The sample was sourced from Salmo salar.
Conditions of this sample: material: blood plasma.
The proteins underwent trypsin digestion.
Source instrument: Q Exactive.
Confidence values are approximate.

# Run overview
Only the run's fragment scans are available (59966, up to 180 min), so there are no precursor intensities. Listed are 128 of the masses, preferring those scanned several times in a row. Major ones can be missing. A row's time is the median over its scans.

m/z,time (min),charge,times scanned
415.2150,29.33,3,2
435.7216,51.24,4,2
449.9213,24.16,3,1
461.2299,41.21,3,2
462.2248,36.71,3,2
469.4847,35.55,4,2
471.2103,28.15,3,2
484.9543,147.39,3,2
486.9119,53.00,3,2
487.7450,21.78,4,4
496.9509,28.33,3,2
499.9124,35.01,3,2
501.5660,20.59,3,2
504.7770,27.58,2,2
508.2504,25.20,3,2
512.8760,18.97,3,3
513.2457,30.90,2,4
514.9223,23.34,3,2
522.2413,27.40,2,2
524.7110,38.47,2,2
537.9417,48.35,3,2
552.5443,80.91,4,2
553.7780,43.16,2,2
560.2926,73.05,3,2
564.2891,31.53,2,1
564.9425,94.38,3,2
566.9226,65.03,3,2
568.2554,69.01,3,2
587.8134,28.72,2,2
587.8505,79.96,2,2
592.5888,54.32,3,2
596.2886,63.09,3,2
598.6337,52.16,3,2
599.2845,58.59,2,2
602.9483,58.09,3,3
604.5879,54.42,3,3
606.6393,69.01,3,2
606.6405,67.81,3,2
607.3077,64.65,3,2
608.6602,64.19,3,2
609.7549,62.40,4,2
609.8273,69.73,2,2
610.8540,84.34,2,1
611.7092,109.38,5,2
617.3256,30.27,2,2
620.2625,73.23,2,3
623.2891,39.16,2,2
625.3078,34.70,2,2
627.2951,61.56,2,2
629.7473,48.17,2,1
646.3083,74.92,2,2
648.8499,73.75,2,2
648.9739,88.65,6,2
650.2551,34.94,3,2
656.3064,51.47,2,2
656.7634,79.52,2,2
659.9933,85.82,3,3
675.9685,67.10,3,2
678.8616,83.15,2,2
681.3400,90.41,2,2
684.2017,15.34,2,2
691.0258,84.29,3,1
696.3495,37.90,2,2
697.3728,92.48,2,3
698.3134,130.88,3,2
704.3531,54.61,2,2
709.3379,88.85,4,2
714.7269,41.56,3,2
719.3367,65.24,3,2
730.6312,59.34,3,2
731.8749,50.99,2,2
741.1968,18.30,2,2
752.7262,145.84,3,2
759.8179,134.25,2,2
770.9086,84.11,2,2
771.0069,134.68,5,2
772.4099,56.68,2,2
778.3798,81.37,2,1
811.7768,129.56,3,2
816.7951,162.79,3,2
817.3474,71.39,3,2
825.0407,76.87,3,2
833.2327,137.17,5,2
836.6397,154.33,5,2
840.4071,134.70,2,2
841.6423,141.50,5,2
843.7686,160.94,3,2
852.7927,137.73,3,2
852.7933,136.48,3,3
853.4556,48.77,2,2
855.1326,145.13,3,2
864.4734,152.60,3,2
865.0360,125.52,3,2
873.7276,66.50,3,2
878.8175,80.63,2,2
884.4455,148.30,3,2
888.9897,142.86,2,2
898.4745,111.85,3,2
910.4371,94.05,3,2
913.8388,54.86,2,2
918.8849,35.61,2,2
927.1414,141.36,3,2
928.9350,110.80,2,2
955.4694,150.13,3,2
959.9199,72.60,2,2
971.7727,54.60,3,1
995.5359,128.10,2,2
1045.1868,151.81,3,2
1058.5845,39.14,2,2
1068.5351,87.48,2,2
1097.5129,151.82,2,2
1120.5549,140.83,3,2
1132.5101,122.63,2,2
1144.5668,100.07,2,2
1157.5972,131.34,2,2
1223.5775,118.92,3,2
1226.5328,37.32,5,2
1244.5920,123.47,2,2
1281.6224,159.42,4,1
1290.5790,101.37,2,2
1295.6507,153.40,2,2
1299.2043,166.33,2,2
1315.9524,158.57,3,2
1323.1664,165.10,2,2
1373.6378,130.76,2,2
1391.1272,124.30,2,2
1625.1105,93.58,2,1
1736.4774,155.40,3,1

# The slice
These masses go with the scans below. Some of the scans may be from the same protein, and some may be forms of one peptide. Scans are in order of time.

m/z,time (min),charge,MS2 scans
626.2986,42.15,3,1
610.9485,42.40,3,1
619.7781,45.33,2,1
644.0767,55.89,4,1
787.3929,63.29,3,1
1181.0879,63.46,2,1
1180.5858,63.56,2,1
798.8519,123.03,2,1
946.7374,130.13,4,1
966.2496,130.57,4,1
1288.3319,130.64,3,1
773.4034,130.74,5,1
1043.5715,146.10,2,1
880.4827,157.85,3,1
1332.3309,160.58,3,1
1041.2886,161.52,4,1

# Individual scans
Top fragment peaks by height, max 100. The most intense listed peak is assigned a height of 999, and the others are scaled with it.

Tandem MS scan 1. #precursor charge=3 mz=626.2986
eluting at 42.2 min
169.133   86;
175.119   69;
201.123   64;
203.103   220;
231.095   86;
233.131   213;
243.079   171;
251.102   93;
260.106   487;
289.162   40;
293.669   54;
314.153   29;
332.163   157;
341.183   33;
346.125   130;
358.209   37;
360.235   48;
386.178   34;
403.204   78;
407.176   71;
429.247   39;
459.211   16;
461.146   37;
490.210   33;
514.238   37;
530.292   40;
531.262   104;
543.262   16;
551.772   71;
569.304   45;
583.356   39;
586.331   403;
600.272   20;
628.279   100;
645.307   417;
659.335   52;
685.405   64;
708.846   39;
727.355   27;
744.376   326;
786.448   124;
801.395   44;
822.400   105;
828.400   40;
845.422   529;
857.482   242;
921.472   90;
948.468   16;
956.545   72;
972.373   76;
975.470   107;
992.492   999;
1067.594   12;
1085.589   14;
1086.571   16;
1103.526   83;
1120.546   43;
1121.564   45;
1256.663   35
Proposed peptides:
* TEDLC[+57.0215]GNEVATVPEKGR isolated at M+2 0.80
* TEDLC[+57.0215]GN[+0.9840]EVATVPEKGR isolated at M+1 0.10
The extra dalton could be deamidation or an isotope peak.
From: Alpha-2-macroglobulin isoform X1 (LOC106612540, A0ABM3FAX4)
Matched peaks (first sequence): 175.119: y1, 360.235: y3, 586.331: y5, 293.669: y5^2+, 685.405: y6, 786.448: y7, 857.482: y8, 429.247: y8^2+, 956.545: y9, 1085.589: y10, 1256.663: y12, 708.846: y13^2+, 231.095: b2, 346.125: b3, 459.211: b4, 569.304: y5-17, 1067.594: y10-18, 203.103: a2, 461.146: int(C[+57.0215]GNE)

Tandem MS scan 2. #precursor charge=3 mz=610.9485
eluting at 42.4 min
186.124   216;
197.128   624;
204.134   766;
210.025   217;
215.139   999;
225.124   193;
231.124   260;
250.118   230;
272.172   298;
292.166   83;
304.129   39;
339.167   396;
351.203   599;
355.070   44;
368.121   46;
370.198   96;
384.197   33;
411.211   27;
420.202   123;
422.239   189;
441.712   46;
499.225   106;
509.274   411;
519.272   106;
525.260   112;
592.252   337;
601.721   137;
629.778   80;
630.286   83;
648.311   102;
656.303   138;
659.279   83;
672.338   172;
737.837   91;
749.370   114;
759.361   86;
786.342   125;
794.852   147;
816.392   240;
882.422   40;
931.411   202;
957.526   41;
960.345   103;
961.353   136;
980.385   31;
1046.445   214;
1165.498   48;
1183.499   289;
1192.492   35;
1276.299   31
Proposed peptides:
* ELNYKHDDGSYSAFGK 0.99
From: Alpha-2-macroglobulin isoform X1 (LOC106612540, A0ABM3FAX4)
Matched peaks: 204.134: y2, 351.203: y3, 422.239: y4, 509.274: y5, 672.338: y6, 759.361: y7, 816.392: y8, 931.411: y9, 1046.445: y10, 1183.499: y11, 592.252: y11^2+, 656.303: y12^2+, 737.837: y13^2+, 794.852: y14^2+, 186.124: y2-18, 1165.498: y11-18, 786.342: y14-17^2+, 225.124: b2-18, 339.167: b3-18, 384.197: b6-18^2+, 882.422: b7-18, 441.712: b7-18^2+, 499.225: b8-18^2+, 215.139: a2, 292.166: int(YK), 368.121: int(HDD)

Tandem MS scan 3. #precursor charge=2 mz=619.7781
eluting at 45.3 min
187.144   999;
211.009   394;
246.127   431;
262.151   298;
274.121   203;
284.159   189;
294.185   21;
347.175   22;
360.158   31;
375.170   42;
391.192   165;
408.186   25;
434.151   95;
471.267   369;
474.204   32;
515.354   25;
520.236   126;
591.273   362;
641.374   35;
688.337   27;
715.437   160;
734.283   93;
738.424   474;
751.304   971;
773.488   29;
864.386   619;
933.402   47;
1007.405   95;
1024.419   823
Proposed peptides:
* TLC[+57.0215]LC[+57.0215]AEESR 0.99
From: Alpha-2-macroglobulin isoform X1 (LOC106612540, A0ABM3FAX4)
Matched peaks: 262.151: y2, 391.192: y3, 520.236: y4, 591.273: y5, 751.304: y6, 864.386: y7, 1024.419: y8, 375.170: b3, 734.283: y6-17, 187.144: a2, 347.175: a3, 246.127: int(LC[+57.0215]-28), 274.121: int(LC[+57.0215]), 434.151: int(C[+57.0215]LC[+57.0215]), 474.204: int(LC[+57.0215]AE)

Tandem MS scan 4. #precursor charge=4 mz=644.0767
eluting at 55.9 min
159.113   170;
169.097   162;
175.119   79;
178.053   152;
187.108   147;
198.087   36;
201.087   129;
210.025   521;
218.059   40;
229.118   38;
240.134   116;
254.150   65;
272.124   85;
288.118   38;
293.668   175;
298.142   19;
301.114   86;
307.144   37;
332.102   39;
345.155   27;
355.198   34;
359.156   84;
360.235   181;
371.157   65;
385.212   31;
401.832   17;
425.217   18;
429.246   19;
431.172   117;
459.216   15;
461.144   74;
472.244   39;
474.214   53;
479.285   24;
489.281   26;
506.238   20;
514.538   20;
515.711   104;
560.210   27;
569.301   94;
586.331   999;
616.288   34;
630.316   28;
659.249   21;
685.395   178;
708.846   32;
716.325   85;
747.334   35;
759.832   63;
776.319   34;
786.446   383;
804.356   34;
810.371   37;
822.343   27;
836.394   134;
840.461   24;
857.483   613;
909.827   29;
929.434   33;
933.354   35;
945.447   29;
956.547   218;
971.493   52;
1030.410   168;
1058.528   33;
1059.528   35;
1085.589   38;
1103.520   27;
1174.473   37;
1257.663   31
Proposed peptides:
* VSAEALKTEDLC[+57.0215]GNEVATVPEKGR 0.99
From: Alpha-2-macroglobulin isoform X1 (LOC106612540, A0ABM3FAX4)
Matched peaks: 175.119: y1, 360.235: y3, 489.281: y4, 586.331: y5, 293.668: y5^2+, 685.395: y6, 786.446: y7, 857.483: y8, 429.246: y8^2+, 956.547: y9, 1085.589: y10, 708.846: y13^2+, 1058.528: y19^2+, 187.108: b2, 569.301: y5-17, 385.212: y7-17^2+, 840.461: y8-17, 929.434: y17-17^2+, 169.097: b2-18, 240.134: b3-18, 159.113: a2, 201.087: int(AE), 218.059: int(C[+57.0215]G), 229.118: int(DL), 272.124: int(AEA), 288.118: int(SAE), 301.114: int(GNE), 332.102: int(C[+57.0215]GN), 355.198: int(PEK), 359.156: int(SAEA), 461.144: int(C[+57.0215]GNE)

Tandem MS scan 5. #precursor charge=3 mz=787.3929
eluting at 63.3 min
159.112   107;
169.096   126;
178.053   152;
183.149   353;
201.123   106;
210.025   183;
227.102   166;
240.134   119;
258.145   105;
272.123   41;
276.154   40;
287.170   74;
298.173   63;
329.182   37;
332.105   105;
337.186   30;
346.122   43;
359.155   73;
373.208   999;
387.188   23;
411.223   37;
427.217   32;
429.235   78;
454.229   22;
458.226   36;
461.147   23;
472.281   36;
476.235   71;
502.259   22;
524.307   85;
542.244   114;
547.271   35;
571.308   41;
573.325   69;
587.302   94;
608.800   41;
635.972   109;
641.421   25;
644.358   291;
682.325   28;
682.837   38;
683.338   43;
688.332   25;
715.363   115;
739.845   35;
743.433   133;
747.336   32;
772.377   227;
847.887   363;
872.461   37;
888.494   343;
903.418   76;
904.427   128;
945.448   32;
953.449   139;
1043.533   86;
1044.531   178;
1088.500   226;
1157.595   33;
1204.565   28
Compared with scan 4, this peptide measures about 213.12 Da lighter. Moved by the same mass: that scan's y4 to 276.154 (y2 here), y5 to 373.208 (y3 here), y6 to 472.281 (y4 here), y7 to 573.325 (y5 here), y8 to 644.358 (y6 here).
Proposed peptides:
* VSAEALKTEDLC[+57.0215]GNEVATVPEK 0.99
From: Alpha-2-macroglobulin isoform X1 (LOC106612540, A0ABM3FAX4)
Matched peaks: 276.154: y2, 373.208: y3, 472.281: y4, 573.325: y5, 287.170: y5^2+, 644.358: y6, 743.433: y7, 872.461: y8, 1043.533: y10, 258.145: b3, 387.188: b4, 458.226: b5, 571.308: b6, 1044.531: b10, 1157.595: b11, 169.096: b2-18, 240.134: b3-18, 159.112: a2, 272.123: int(AEA), 346.122: int(TED), 359.155: int(SAEA), 427.217: int(TVPE), 461.147: int(C[+57.0215]GNE)

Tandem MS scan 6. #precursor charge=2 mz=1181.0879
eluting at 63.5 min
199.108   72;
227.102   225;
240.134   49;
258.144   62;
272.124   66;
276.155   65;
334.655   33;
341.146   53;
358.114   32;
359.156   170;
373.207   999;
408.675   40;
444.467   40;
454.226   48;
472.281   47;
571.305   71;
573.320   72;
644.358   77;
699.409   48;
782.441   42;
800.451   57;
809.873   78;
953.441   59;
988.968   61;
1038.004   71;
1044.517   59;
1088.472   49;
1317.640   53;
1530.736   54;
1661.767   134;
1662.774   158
Proposed peptides:
* VSAEALKTEDLC[+57.0215]GNEVATVPEK isolated at M+1 0.99
From: Alpha-2-macroglobulin isoform X1 (LOC106612540, A0ABM3FAX4)
Matched peaks: 276.155: y2, 373.207: y3, 472.281: y4, 573.320: y5, 644.358: y6, 1661.767: y15, 258.144: b3, 571.305: b6, 699.409: b7, 800.451: b8, 1044.517: b10, 1317.640: b12, 240.134: b3-18, 782.441: b8-18, 199.108: int(PE-28), 227.102: int(PE), 272.124: int(AEA), 359.156: int(SAEA), 1662.774: y15 isotope

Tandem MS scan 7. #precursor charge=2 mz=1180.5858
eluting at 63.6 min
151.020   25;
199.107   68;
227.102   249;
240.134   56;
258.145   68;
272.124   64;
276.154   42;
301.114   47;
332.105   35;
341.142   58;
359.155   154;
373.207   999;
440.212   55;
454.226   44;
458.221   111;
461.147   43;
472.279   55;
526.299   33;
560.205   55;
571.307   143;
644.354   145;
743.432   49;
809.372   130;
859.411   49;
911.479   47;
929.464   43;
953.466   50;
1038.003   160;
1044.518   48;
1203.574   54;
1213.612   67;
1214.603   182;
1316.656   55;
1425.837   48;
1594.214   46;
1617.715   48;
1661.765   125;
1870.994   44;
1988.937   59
The same neutral mass as scan 5, at another charge and at about the same time. Shared peaks include that scan's b5, b6, b10, y2, y3, y4, y6 and y7.
Proposed peptides:
* VSAEALKTEDLC[+57.0215]GNEVATVPEK 0.99
From: Alpha-2-macroglobulin isoform X1 (LOC106612540, A0ABM3FAX4)
Matched peaks: 276.154: y2, 373.207: y3, 472.279: y4, 644.354: y6, 743.432: y7, 1203.574: y11, 1316.656: y12, 1661.765: y15, 258.145: b3, 458.221: b5, 571.307: b6, 1044.518: b10, 1617.715: b15, 809.372: b15^2+, 240.134: b3-18, 440.212: b5-18, 911.479: b9-18, 199.107: int(PE-28), 227.102: int(PE), 272.124: int(AEA), 301.114: int(GNE), 359.155: int(SAEA), 461.147: int(C[+57.0215]GNE)

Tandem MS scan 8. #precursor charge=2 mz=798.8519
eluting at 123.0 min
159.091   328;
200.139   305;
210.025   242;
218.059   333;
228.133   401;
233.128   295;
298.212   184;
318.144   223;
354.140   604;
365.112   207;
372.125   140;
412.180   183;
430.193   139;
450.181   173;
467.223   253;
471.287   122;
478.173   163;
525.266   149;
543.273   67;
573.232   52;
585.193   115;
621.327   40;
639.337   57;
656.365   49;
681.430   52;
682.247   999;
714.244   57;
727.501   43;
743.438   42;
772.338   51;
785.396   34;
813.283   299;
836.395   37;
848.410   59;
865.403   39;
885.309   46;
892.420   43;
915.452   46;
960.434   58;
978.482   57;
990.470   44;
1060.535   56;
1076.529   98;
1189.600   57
Proposed peptides:
* NLDSLLQMPYGC[+57.0215]GE 0.99
From: Alpha-2-macroglobulin isoform X1 (LOC106612540, A0ABM3FAX4)
Matched peaks: 365.112: y3, 585.193: y5, 682.247: y6, 813.283: y7, 228.133: b2, 430.193: b4, 543.273: b5, 656.365: b6, 915.452: b8, 412.180: b4-18, 525.266: b5-18, 639.337: b6-17, 200.139: a2, 218.059: int(GC[+57.0215]), 318.144: int(PYG), 478.173: int(PYGC[+57.0215])

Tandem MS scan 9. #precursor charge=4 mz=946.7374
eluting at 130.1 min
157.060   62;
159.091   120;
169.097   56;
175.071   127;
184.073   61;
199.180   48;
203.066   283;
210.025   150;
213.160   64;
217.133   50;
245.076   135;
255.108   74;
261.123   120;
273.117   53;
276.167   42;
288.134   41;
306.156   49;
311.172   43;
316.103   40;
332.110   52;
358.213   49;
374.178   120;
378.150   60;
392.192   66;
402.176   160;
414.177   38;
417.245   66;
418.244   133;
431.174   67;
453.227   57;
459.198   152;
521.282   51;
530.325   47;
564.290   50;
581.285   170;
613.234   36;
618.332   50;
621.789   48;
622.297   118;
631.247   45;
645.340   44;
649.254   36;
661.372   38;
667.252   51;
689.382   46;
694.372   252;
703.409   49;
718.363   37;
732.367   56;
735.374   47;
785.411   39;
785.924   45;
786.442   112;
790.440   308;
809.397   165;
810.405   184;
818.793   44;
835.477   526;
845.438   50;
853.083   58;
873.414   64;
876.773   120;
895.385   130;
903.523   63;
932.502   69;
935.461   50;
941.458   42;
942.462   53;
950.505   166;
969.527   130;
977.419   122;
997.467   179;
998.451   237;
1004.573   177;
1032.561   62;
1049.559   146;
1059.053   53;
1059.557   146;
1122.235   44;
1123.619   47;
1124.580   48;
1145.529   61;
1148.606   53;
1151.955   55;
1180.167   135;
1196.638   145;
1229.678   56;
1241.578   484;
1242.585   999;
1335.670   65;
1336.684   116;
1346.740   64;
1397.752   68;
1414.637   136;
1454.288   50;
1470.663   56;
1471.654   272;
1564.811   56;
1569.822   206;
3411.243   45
Proposed peptides:
* SDESGNTWLTSFVLKSFGGAKPYIFVDPAHIAQAK isolated at M+2 0.80
* SDESGN[+0.9840]TWLTSFVLKSFGGAKPYIFVDPAHIAQAK isolated at M+1 0.05
The extra dalton could be deamidation or an isotope peak.
From: Alpha-2-macroglobulin isoform X1 (LOC106612540, A0ABM3FAX4)
Matched peaks (first sequence): 417.245: y4, 530.325: y5, 835.477: y8, 418.244: y8^2+, 950.505: y9, 1049.559: y10, 1196.638: y11, 1569.822: y14, 785.411: y14^2+, 1059.053: y20^2+, 203.066: b2, 332.110: b3, 932.502: y9-18, 1032.561: y10-17, 941.458: b17-18^2+, 175.071: a2, 255.108: int(GNT-18), 273.117: int(GNT), 306.156: int(PAH), 402.176: int(NTW), 459.198: int(GNTW), 618.332: int(PAHIAQ), 735.374: int(PYIFVD), 159.091: Imm-W, 1059.557: y20^2+ isotope

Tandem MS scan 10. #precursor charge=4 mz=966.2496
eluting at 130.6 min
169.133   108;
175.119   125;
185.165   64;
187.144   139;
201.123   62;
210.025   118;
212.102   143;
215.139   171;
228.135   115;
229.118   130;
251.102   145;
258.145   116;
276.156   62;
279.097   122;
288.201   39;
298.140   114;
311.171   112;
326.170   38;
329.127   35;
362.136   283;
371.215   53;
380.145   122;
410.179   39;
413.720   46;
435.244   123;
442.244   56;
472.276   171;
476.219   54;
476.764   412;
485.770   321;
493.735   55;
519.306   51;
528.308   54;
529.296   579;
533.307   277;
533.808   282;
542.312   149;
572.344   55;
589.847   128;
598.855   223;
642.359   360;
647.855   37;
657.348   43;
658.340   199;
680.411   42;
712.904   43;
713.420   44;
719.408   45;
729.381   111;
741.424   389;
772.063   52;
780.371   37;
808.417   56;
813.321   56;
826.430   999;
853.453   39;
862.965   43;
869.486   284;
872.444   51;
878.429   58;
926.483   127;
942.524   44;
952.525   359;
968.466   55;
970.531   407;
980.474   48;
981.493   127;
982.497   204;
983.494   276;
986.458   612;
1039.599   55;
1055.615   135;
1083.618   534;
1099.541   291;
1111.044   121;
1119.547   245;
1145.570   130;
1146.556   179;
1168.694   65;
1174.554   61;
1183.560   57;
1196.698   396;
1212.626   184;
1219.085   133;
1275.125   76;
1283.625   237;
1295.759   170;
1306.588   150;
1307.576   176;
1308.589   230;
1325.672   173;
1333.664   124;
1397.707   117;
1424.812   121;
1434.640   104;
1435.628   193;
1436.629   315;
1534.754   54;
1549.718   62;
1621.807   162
Proposed peptides:
* GRIDTVVQTLLVEAEGTQETVSHNALLC[+57.0215]PAEGPVEK isolated at M+1 0.98
From: Alpha-2-macroglobulin isoform X1 (LOC106612540, A0ABM3FAX4)
Matched peaks: 276.156: y2, 472.276: y4, 529.296: y5, 658.340: y6, 729.381: y7, 826.430: y8, 413.720: y8^2+, 986.458: y9, 493.735: y9^2+, 1099.541: y10, 1212.626: y11, 1397.707: y13, 1534.754: y14, 1621.807: y15, 1183.560: y22^2+, 1219.085: y23^2+, 1283.625: y24^2+, 442.244: b4, 642.359: b6, 741.424: b7, 371.215: b7^2+, 869.486: b8, 435.244: b8^2+, 970.531: b9, 485.770: b9^2+, 1083.618: b10, 542.312: b10^2+, 1196.698: b11, 598.855: b11^2+, 1295.759: b12, 1424.812: b13, 712.904: b13^2+, 258.145: y2-18, 808.417: y8-18, 968.466: y9-18, 1174.554: y22-18^2+, 952.525: b9-18, 476.764: b9-18^2+, 533.307: b10-18^2+, 533.808: b10-17^2+, 589.847: b11-18^2+, 1055.615: a10, 187.144: int(TL-28), 201.123: int(TV), 215.139: int(TL), 228.135: int(VQ), 229.118: int(ID), 298.140: int(PAE), 326.170: int(PVE), 329.127: int(C[+57.0215]PA), 410.179: int(SHNA)

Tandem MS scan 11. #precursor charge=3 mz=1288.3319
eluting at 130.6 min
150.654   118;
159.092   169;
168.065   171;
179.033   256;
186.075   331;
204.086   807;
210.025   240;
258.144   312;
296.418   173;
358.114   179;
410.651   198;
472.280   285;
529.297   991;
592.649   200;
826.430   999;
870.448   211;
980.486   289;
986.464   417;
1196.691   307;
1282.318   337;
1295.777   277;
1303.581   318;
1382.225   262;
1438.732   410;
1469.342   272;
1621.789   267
Proposed peptides:
* GRIDTVVQTLLVEAEGTQETVSHNALLC[+57.0215]PAEGPVEK isolated at M+2 0.55
* another sequence or form 0.45
From: Alpha-2-macroglobulin isoform X1 (LOC106612540, A0ABM3FAX4), if the peptide is right
Matched peaks: 472.280: y4, 529.297: y5, 826.430: y8, 986.464: y9, 1621.789: y15, 1196.691: b11, 1295.777: b12, 258.144: y2-18

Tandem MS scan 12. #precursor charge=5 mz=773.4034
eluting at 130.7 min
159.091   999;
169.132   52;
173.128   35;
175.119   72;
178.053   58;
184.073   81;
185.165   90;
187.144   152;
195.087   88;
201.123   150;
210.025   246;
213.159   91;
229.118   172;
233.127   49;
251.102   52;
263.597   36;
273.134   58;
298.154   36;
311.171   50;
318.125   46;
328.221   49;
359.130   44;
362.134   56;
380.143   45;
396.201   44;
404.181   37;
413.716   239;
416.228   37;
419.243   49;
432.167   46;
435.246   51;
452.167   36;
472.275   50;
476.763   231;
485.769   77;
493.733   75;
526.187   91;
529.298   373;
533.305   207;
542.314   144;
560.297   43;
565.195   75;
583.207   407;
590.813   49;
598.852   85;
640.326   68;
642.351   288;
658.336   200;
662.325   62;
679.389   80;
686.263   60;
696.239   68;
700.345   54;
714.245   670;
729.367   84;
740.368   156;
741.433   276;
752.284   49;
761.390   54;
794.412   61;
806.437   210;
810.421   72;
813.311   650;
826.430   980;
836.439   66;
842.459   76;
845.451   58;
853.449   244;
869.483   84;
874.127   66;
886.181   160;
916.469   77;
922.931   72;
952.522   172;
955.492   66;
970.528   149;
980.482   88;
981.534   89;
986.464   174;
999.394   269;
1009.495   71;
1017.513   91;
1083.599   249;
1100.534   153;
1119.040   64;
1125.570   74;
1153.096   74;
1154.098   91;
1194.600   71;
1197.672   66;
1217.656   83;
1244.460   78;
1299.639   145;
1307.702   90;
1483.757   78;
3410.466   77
Proposed peptides:
* GRIDTVVQTLLVEAEGTQETVSHNALLC[+57.0215]PAEGPVEK isolated at M+2 0.90
From: Alpha-2-macroglobulin isoform X1 (LOC106612540, A0ABM3FAX4)
Matched peaks: 472.275: y4, 529.298: y5, 658.336: y6, 729.367: y7, 826.430: y8, 413.716: y8^2+, 986.464: y9, 493.733: y9^2+, 1119.040: y21^2+, 642.351: b6, 741.433: b7, 869.483: b8, 435.246: b8^2+, 970.528: b9, 485.769: b9^2+, 1083.599: b10, 542.314: b10^2+, 598.852: b11^2+, 640.326: y6-18, 1194.600: y11-18, 952.522: b9-18, 476.763: b9-18^2+, 533.305: b10-18^2+, 328.221: int(TLL)

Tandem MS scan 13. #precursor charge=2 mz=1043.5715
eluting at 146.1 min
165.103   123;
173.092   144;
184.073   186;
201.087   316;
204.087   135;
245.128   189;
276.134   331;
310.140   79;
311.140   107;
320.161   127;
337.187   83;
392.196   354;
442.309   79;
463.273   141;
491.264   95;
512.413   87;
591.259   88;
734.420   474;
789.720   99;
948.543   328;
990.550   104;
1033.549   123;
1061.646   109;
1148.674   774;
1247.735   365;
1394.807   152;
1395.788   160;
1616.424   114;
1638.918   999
Proposed peptides:
* TAFQPFFVSLTLPYSVIR 0.99
From: Alpha-2-macroglobulin isoform X1 (LOC106612540, A0ABM3FAX4)
Matched peaks: 734.420: y6, 948.543: y8, 1061.646: y9, 1148.674: y10, 1247.735: y11, 1394.807: y12, 1638.918: y14, 173.092: b2, 320.161: b3, 245.128: int(PF), 276.134: int(FQ), 392.196: int(PFF), 491.264: int(PFFV)

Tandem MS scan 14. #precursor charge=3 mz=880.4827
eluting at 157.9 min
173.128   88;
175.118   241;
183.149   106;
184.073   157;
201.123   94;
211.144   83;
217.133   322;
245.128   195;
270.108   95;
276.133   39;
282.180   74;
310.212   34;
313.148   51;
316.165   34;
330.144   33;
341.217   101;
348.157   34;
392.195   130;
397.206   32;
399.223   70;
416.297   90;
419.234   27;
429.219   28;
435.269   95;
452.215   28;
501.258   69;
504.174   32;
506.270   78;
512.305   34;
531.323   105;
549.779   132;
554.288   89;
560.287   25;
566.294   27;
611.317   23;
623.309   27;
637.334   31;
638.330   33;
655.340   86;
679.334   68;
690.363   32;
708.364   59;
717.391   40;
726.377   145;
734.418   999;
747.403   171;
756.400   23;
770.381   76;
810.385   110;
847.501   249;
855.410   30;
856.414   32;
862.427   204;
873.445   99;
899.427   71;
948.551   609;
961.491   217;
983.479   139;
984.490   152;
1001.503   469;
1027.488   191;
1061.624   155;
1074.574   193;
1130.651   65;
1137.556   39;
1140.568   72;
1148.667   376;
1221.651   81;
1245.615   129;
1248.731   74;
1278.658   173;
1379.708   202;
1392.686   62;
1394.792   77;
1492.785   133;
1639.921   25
Relative to scan 13, the neutral mass is about 553.30 Da heavier. The peaks in common include scan 13's y6, y8, y9, y10 and y12. Moved by the same mass: that scan's b2 to 726.377 (b8 here), b3 to 873.445 (b9 here).
Proposed peptides:
* APNTGLTAFQPFFVSLTLPYSVIR 0.95
From: Alpha-2-macroglobulin isoform X1 (LOC106612540, A0ABM3FAX4)
Matched peaks: 175.118: y1, 734.418: y6, 847.501: y7, 948.551: y8, 1061.624: y9, 531.323: y9^2+, 1148.667: y10, 1394.792: y12, 554.288: b6, 655.340: b7, 726.377: b8, 873.445: b9, 1001.503: b10, 1245.615: b12, 1392.686: b13, 717.391: y6-17, 1130.651: y10-18, 637.334: b7-18, 708.364: b8-18, 856.414: b9-17, 983.479: b10-18, 984.490: b10-17, 173.128: int(SL-28), 183.149: int(LP-28), 201.123: int(SL), 211.144: int(LP), 217.133: int(PF-28), 245.128: int(PF), 276.133: int(FQ), 313.148: int(PNT), 330.144: int(PYS-18), 348.157: int(PYS), 392.195: int(PFF)

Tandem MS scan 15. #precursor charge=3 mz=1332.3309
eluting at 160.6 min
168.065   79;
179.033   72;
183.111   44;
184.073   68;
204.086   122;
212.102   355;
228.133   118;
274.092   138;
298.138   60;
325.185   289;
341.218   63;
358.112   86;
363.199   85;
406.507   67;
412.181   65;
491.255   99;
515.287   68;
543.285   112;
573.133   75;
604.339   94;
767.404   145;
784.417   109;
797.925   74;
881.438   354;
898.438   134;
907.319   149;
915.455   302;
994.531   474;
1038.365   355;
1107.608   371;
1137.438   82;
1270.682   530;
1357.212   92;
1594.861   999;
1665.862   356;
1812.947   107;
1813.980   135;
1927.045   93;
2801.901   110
Proposed peptides:
* NLDSLLQMPYGC[+57.0215]GEQNM[+15.9949]VLFAPNIYILNYLQSTR isolated at M+3 0.80
* NLDSLLQMPYGC[+57.0215]GEQN[+0.9840]M[+15.9949]VLFAPNIYILNYLQSTR isolated at M+2 0.05
* another sequence or form 0.15
The extra dalton could be deamidation or an isotope peak.
From: Alpha-2-macroglobulin isoform X1 (LOC106612540, A0ABM3FAX4)
Matched peaks (first sequence): 363.199: y3, 491.255: y4, 604.339: y5, 767.404: y6, 881.438: y7, 994.531: y8, 1107.608: y9, 1270.682: y10, 1594.861: y13, 797.925: y13^2+, 1812.947: y15, 228.133: b2, 543.285: b5, 784.417: b7, 915.455: b8, 412.181: b4-18, 898.438: b8-17, 212.102: int(PN), 325.185: int(PNI), 341.218: int(ILN)

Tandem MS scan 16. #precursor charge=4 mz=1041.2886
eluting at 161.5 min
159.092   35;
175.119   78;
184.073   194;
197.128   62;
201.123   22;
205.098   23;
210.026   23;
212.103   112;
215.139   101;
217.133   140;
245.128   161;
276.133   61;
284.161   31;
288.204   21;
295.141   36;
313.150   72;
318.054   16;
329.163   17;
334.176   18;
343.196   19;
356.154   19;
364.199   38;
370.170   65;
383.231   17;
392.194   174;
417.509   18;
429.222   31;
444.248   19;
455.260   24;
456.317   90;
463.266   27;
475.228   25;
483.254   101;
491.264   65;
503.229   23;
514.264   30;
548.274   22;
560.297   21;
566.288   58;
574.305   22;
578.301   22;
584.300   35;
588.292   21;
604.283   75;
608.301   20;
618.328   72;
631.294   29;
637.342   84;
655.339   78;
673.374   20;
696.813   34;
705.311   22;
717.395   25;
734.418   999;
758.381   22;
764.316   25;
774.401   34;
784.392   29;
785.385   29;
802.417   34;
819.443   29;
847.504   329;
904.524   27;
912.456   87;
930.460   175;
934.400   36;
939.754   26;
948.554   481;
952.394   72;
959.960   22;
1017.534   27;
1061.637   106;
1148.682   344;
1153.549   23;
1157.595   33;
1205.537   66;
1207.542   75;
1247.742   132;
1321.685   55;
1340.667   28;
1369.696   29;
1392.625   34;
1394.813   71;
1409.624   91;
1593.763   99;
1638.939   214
Proposed peptides:
* WAAGAFC[+57.0215]TSPVGFGLAPNTGLTAFQPFFVSLTLPYSVIR isolated at M+1 0.80
* WAAGAFC[+57.0215]TSPVGFGLAPN[+0.9840]TGLTAFQPFFVSLTLPYSVIR 0.05
* another sequence or form 0.15
The extra dalton could be deamidation or an isotope peak.
From: Alpha-2-macroglobulin isoform X1 (LOC106612540, A0ABM3FAX4)
Matched peaks (first sequence): 175.119: y1, 288.204: y2, 734.418: y6, 847.504: y7, 948.554: y8, 1061.637: y9, 1148.682: y10, 1247.742: y11, 1394.813: y12, 1638.939: y14, 329.163: b3, 604.283: b6, 764.316: b7, 952.394: b9, 1205.537: b12, 1409.624: b14, 1593.763: b16, 717.395: y6-17, 934.400: b9-18, 197.128: int(PV), 201.123: int(SL), 205.098: int(GF), 212.103: int(PN), 215.139: int(LT), 217.133: int(PF-28), 245.128: int(PF), 276.133: int(FQ), 284.161: int(SPV), 295.141: int(PNT-18), 313.150: int(PNT), 334.176: int(FVS), 343.196: int(GLTA), 370.170: int(PNTG), 392.194: int(PFF), 483.254: int(PNTGL), 491.264: int(PFFV), 578.301: int(PFFVS), 159.092: Imm-W

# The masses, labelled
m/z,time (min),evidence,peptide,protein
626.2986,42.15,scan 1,TEDLC[+57.0215]GNEVATVPEKGR isolated at M+2 (uncertain),Alpha-2-macroglobulin isoform X1 (A0ABM3FAX4)
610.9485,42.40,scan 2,ELNYKHDDGSYSAFGK,Alpha-2-macroglobulin isoform X1 (A0ABM3FAX4)
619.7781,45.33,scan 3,TLC[+57.0215]LC[+57.0215]AEESR,Alpha-2-macroglobulin isoform X1 (A0ABM3FAX4)
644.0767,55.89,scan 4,VSAEALKTEDLC[+57.0215]GNEVATVPEKGR,Alpha-2-macroglobulin isoform X1 (A0ABM3FAX4)
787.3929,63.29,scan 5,VSAEALKTEDLC[+57.0215]GNEVATVPEK,Alpha-2-macroglobulin isoform X1 (A0ABM3FAX4)
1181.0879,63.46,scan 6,VSAEALKTEDLC[+57.0215]GNEVATVPEK isolated at M+1,Alpha-2-macroglobulin isoform X1 (A0ABM3FAX4)
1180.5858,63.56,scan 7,VSAEALKTEDLC[+57.0215]GNEVATVPEK,Alpha-2-macroglobulin isoform X1 (A0ABM3FAX4)
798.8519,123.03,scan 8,NLDSLLQMPYGC[+57.0215]GE,Alpha-2-macroglobulin isoform X1 (A0ABM3FAX4)
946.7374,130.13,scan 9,SDESGNTWLTSFVLKSFGGAKPYIFVDPAHIAQAK isolated at M+2 (uncertain),Alpha-2-macroglobulin isoform X1 (A0ABM3FAX4)
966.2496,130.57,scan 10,GRIDTVVQTLLVEAEGTQETVSHNALLC[+57.0215]PAEGPVEK isolated at M+1,Alpha-2-macroglobulin isoform X1 (A0ABM3FAX4)
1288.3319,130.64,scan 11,GRIDTVVQTLLVEAEGTQETVSHNALLC[+57.0215]PAEGPVEK isolated at M+2 (uncertain),"Alpha-2-macroglobulin isoform X1 (A0ABM3FAX4), if the peptide is right"
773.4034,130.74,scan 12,GRIDTVVQTLLVEAEGTQETVSHNALLC[+57.0215]PAEGPVEK isolated at M+2,Alpha-2-macroglobulin isoform X1 (A0ABM3FAX4)
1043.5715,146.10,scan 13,TAFQPFFVSLTLPYSVIR,Alpha-2-macroglobulin isoform X1 (A0ABM3FAX4)
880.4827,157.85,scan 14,APNTGLTAFQPFFVSLTLPYSVIR,Alpha-2-macroglobulin isoform X1 (A0ABM3FAX4)
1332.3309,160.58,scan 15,NLDSLLQMPYGC[+57.0215]GEQNM[+15.9949]VLFAPNIYILNYLQSTR isolated at M+3 (uncertain),Alpha-2-macroglobulin isoform X1 (A0ABM3FAX4)
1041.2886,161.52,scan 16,WAAGAFC[+57.0215]TSPVGFGLAPNTGLTAFQPFFVSLTLPYSVIR isolated at M+1 (uncertain),Alpha-2-macroglobulin isoform X1 (A0ABM3FAX4)

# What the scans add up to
- Scans 1, 2, 3, 4, 5, 6, 7, 8, 9, 10, 12, 13, 14, 15 and 16: 12 peptides of Alpha-2-macroglobulin isoform X1 (LOC106612540, A0ABM3FAX4). These scans cover residues 805-843, 884-893, 911-968, 1000-1033 and 1054-1104 of its 1496 residues. Scan 11 may belong here too.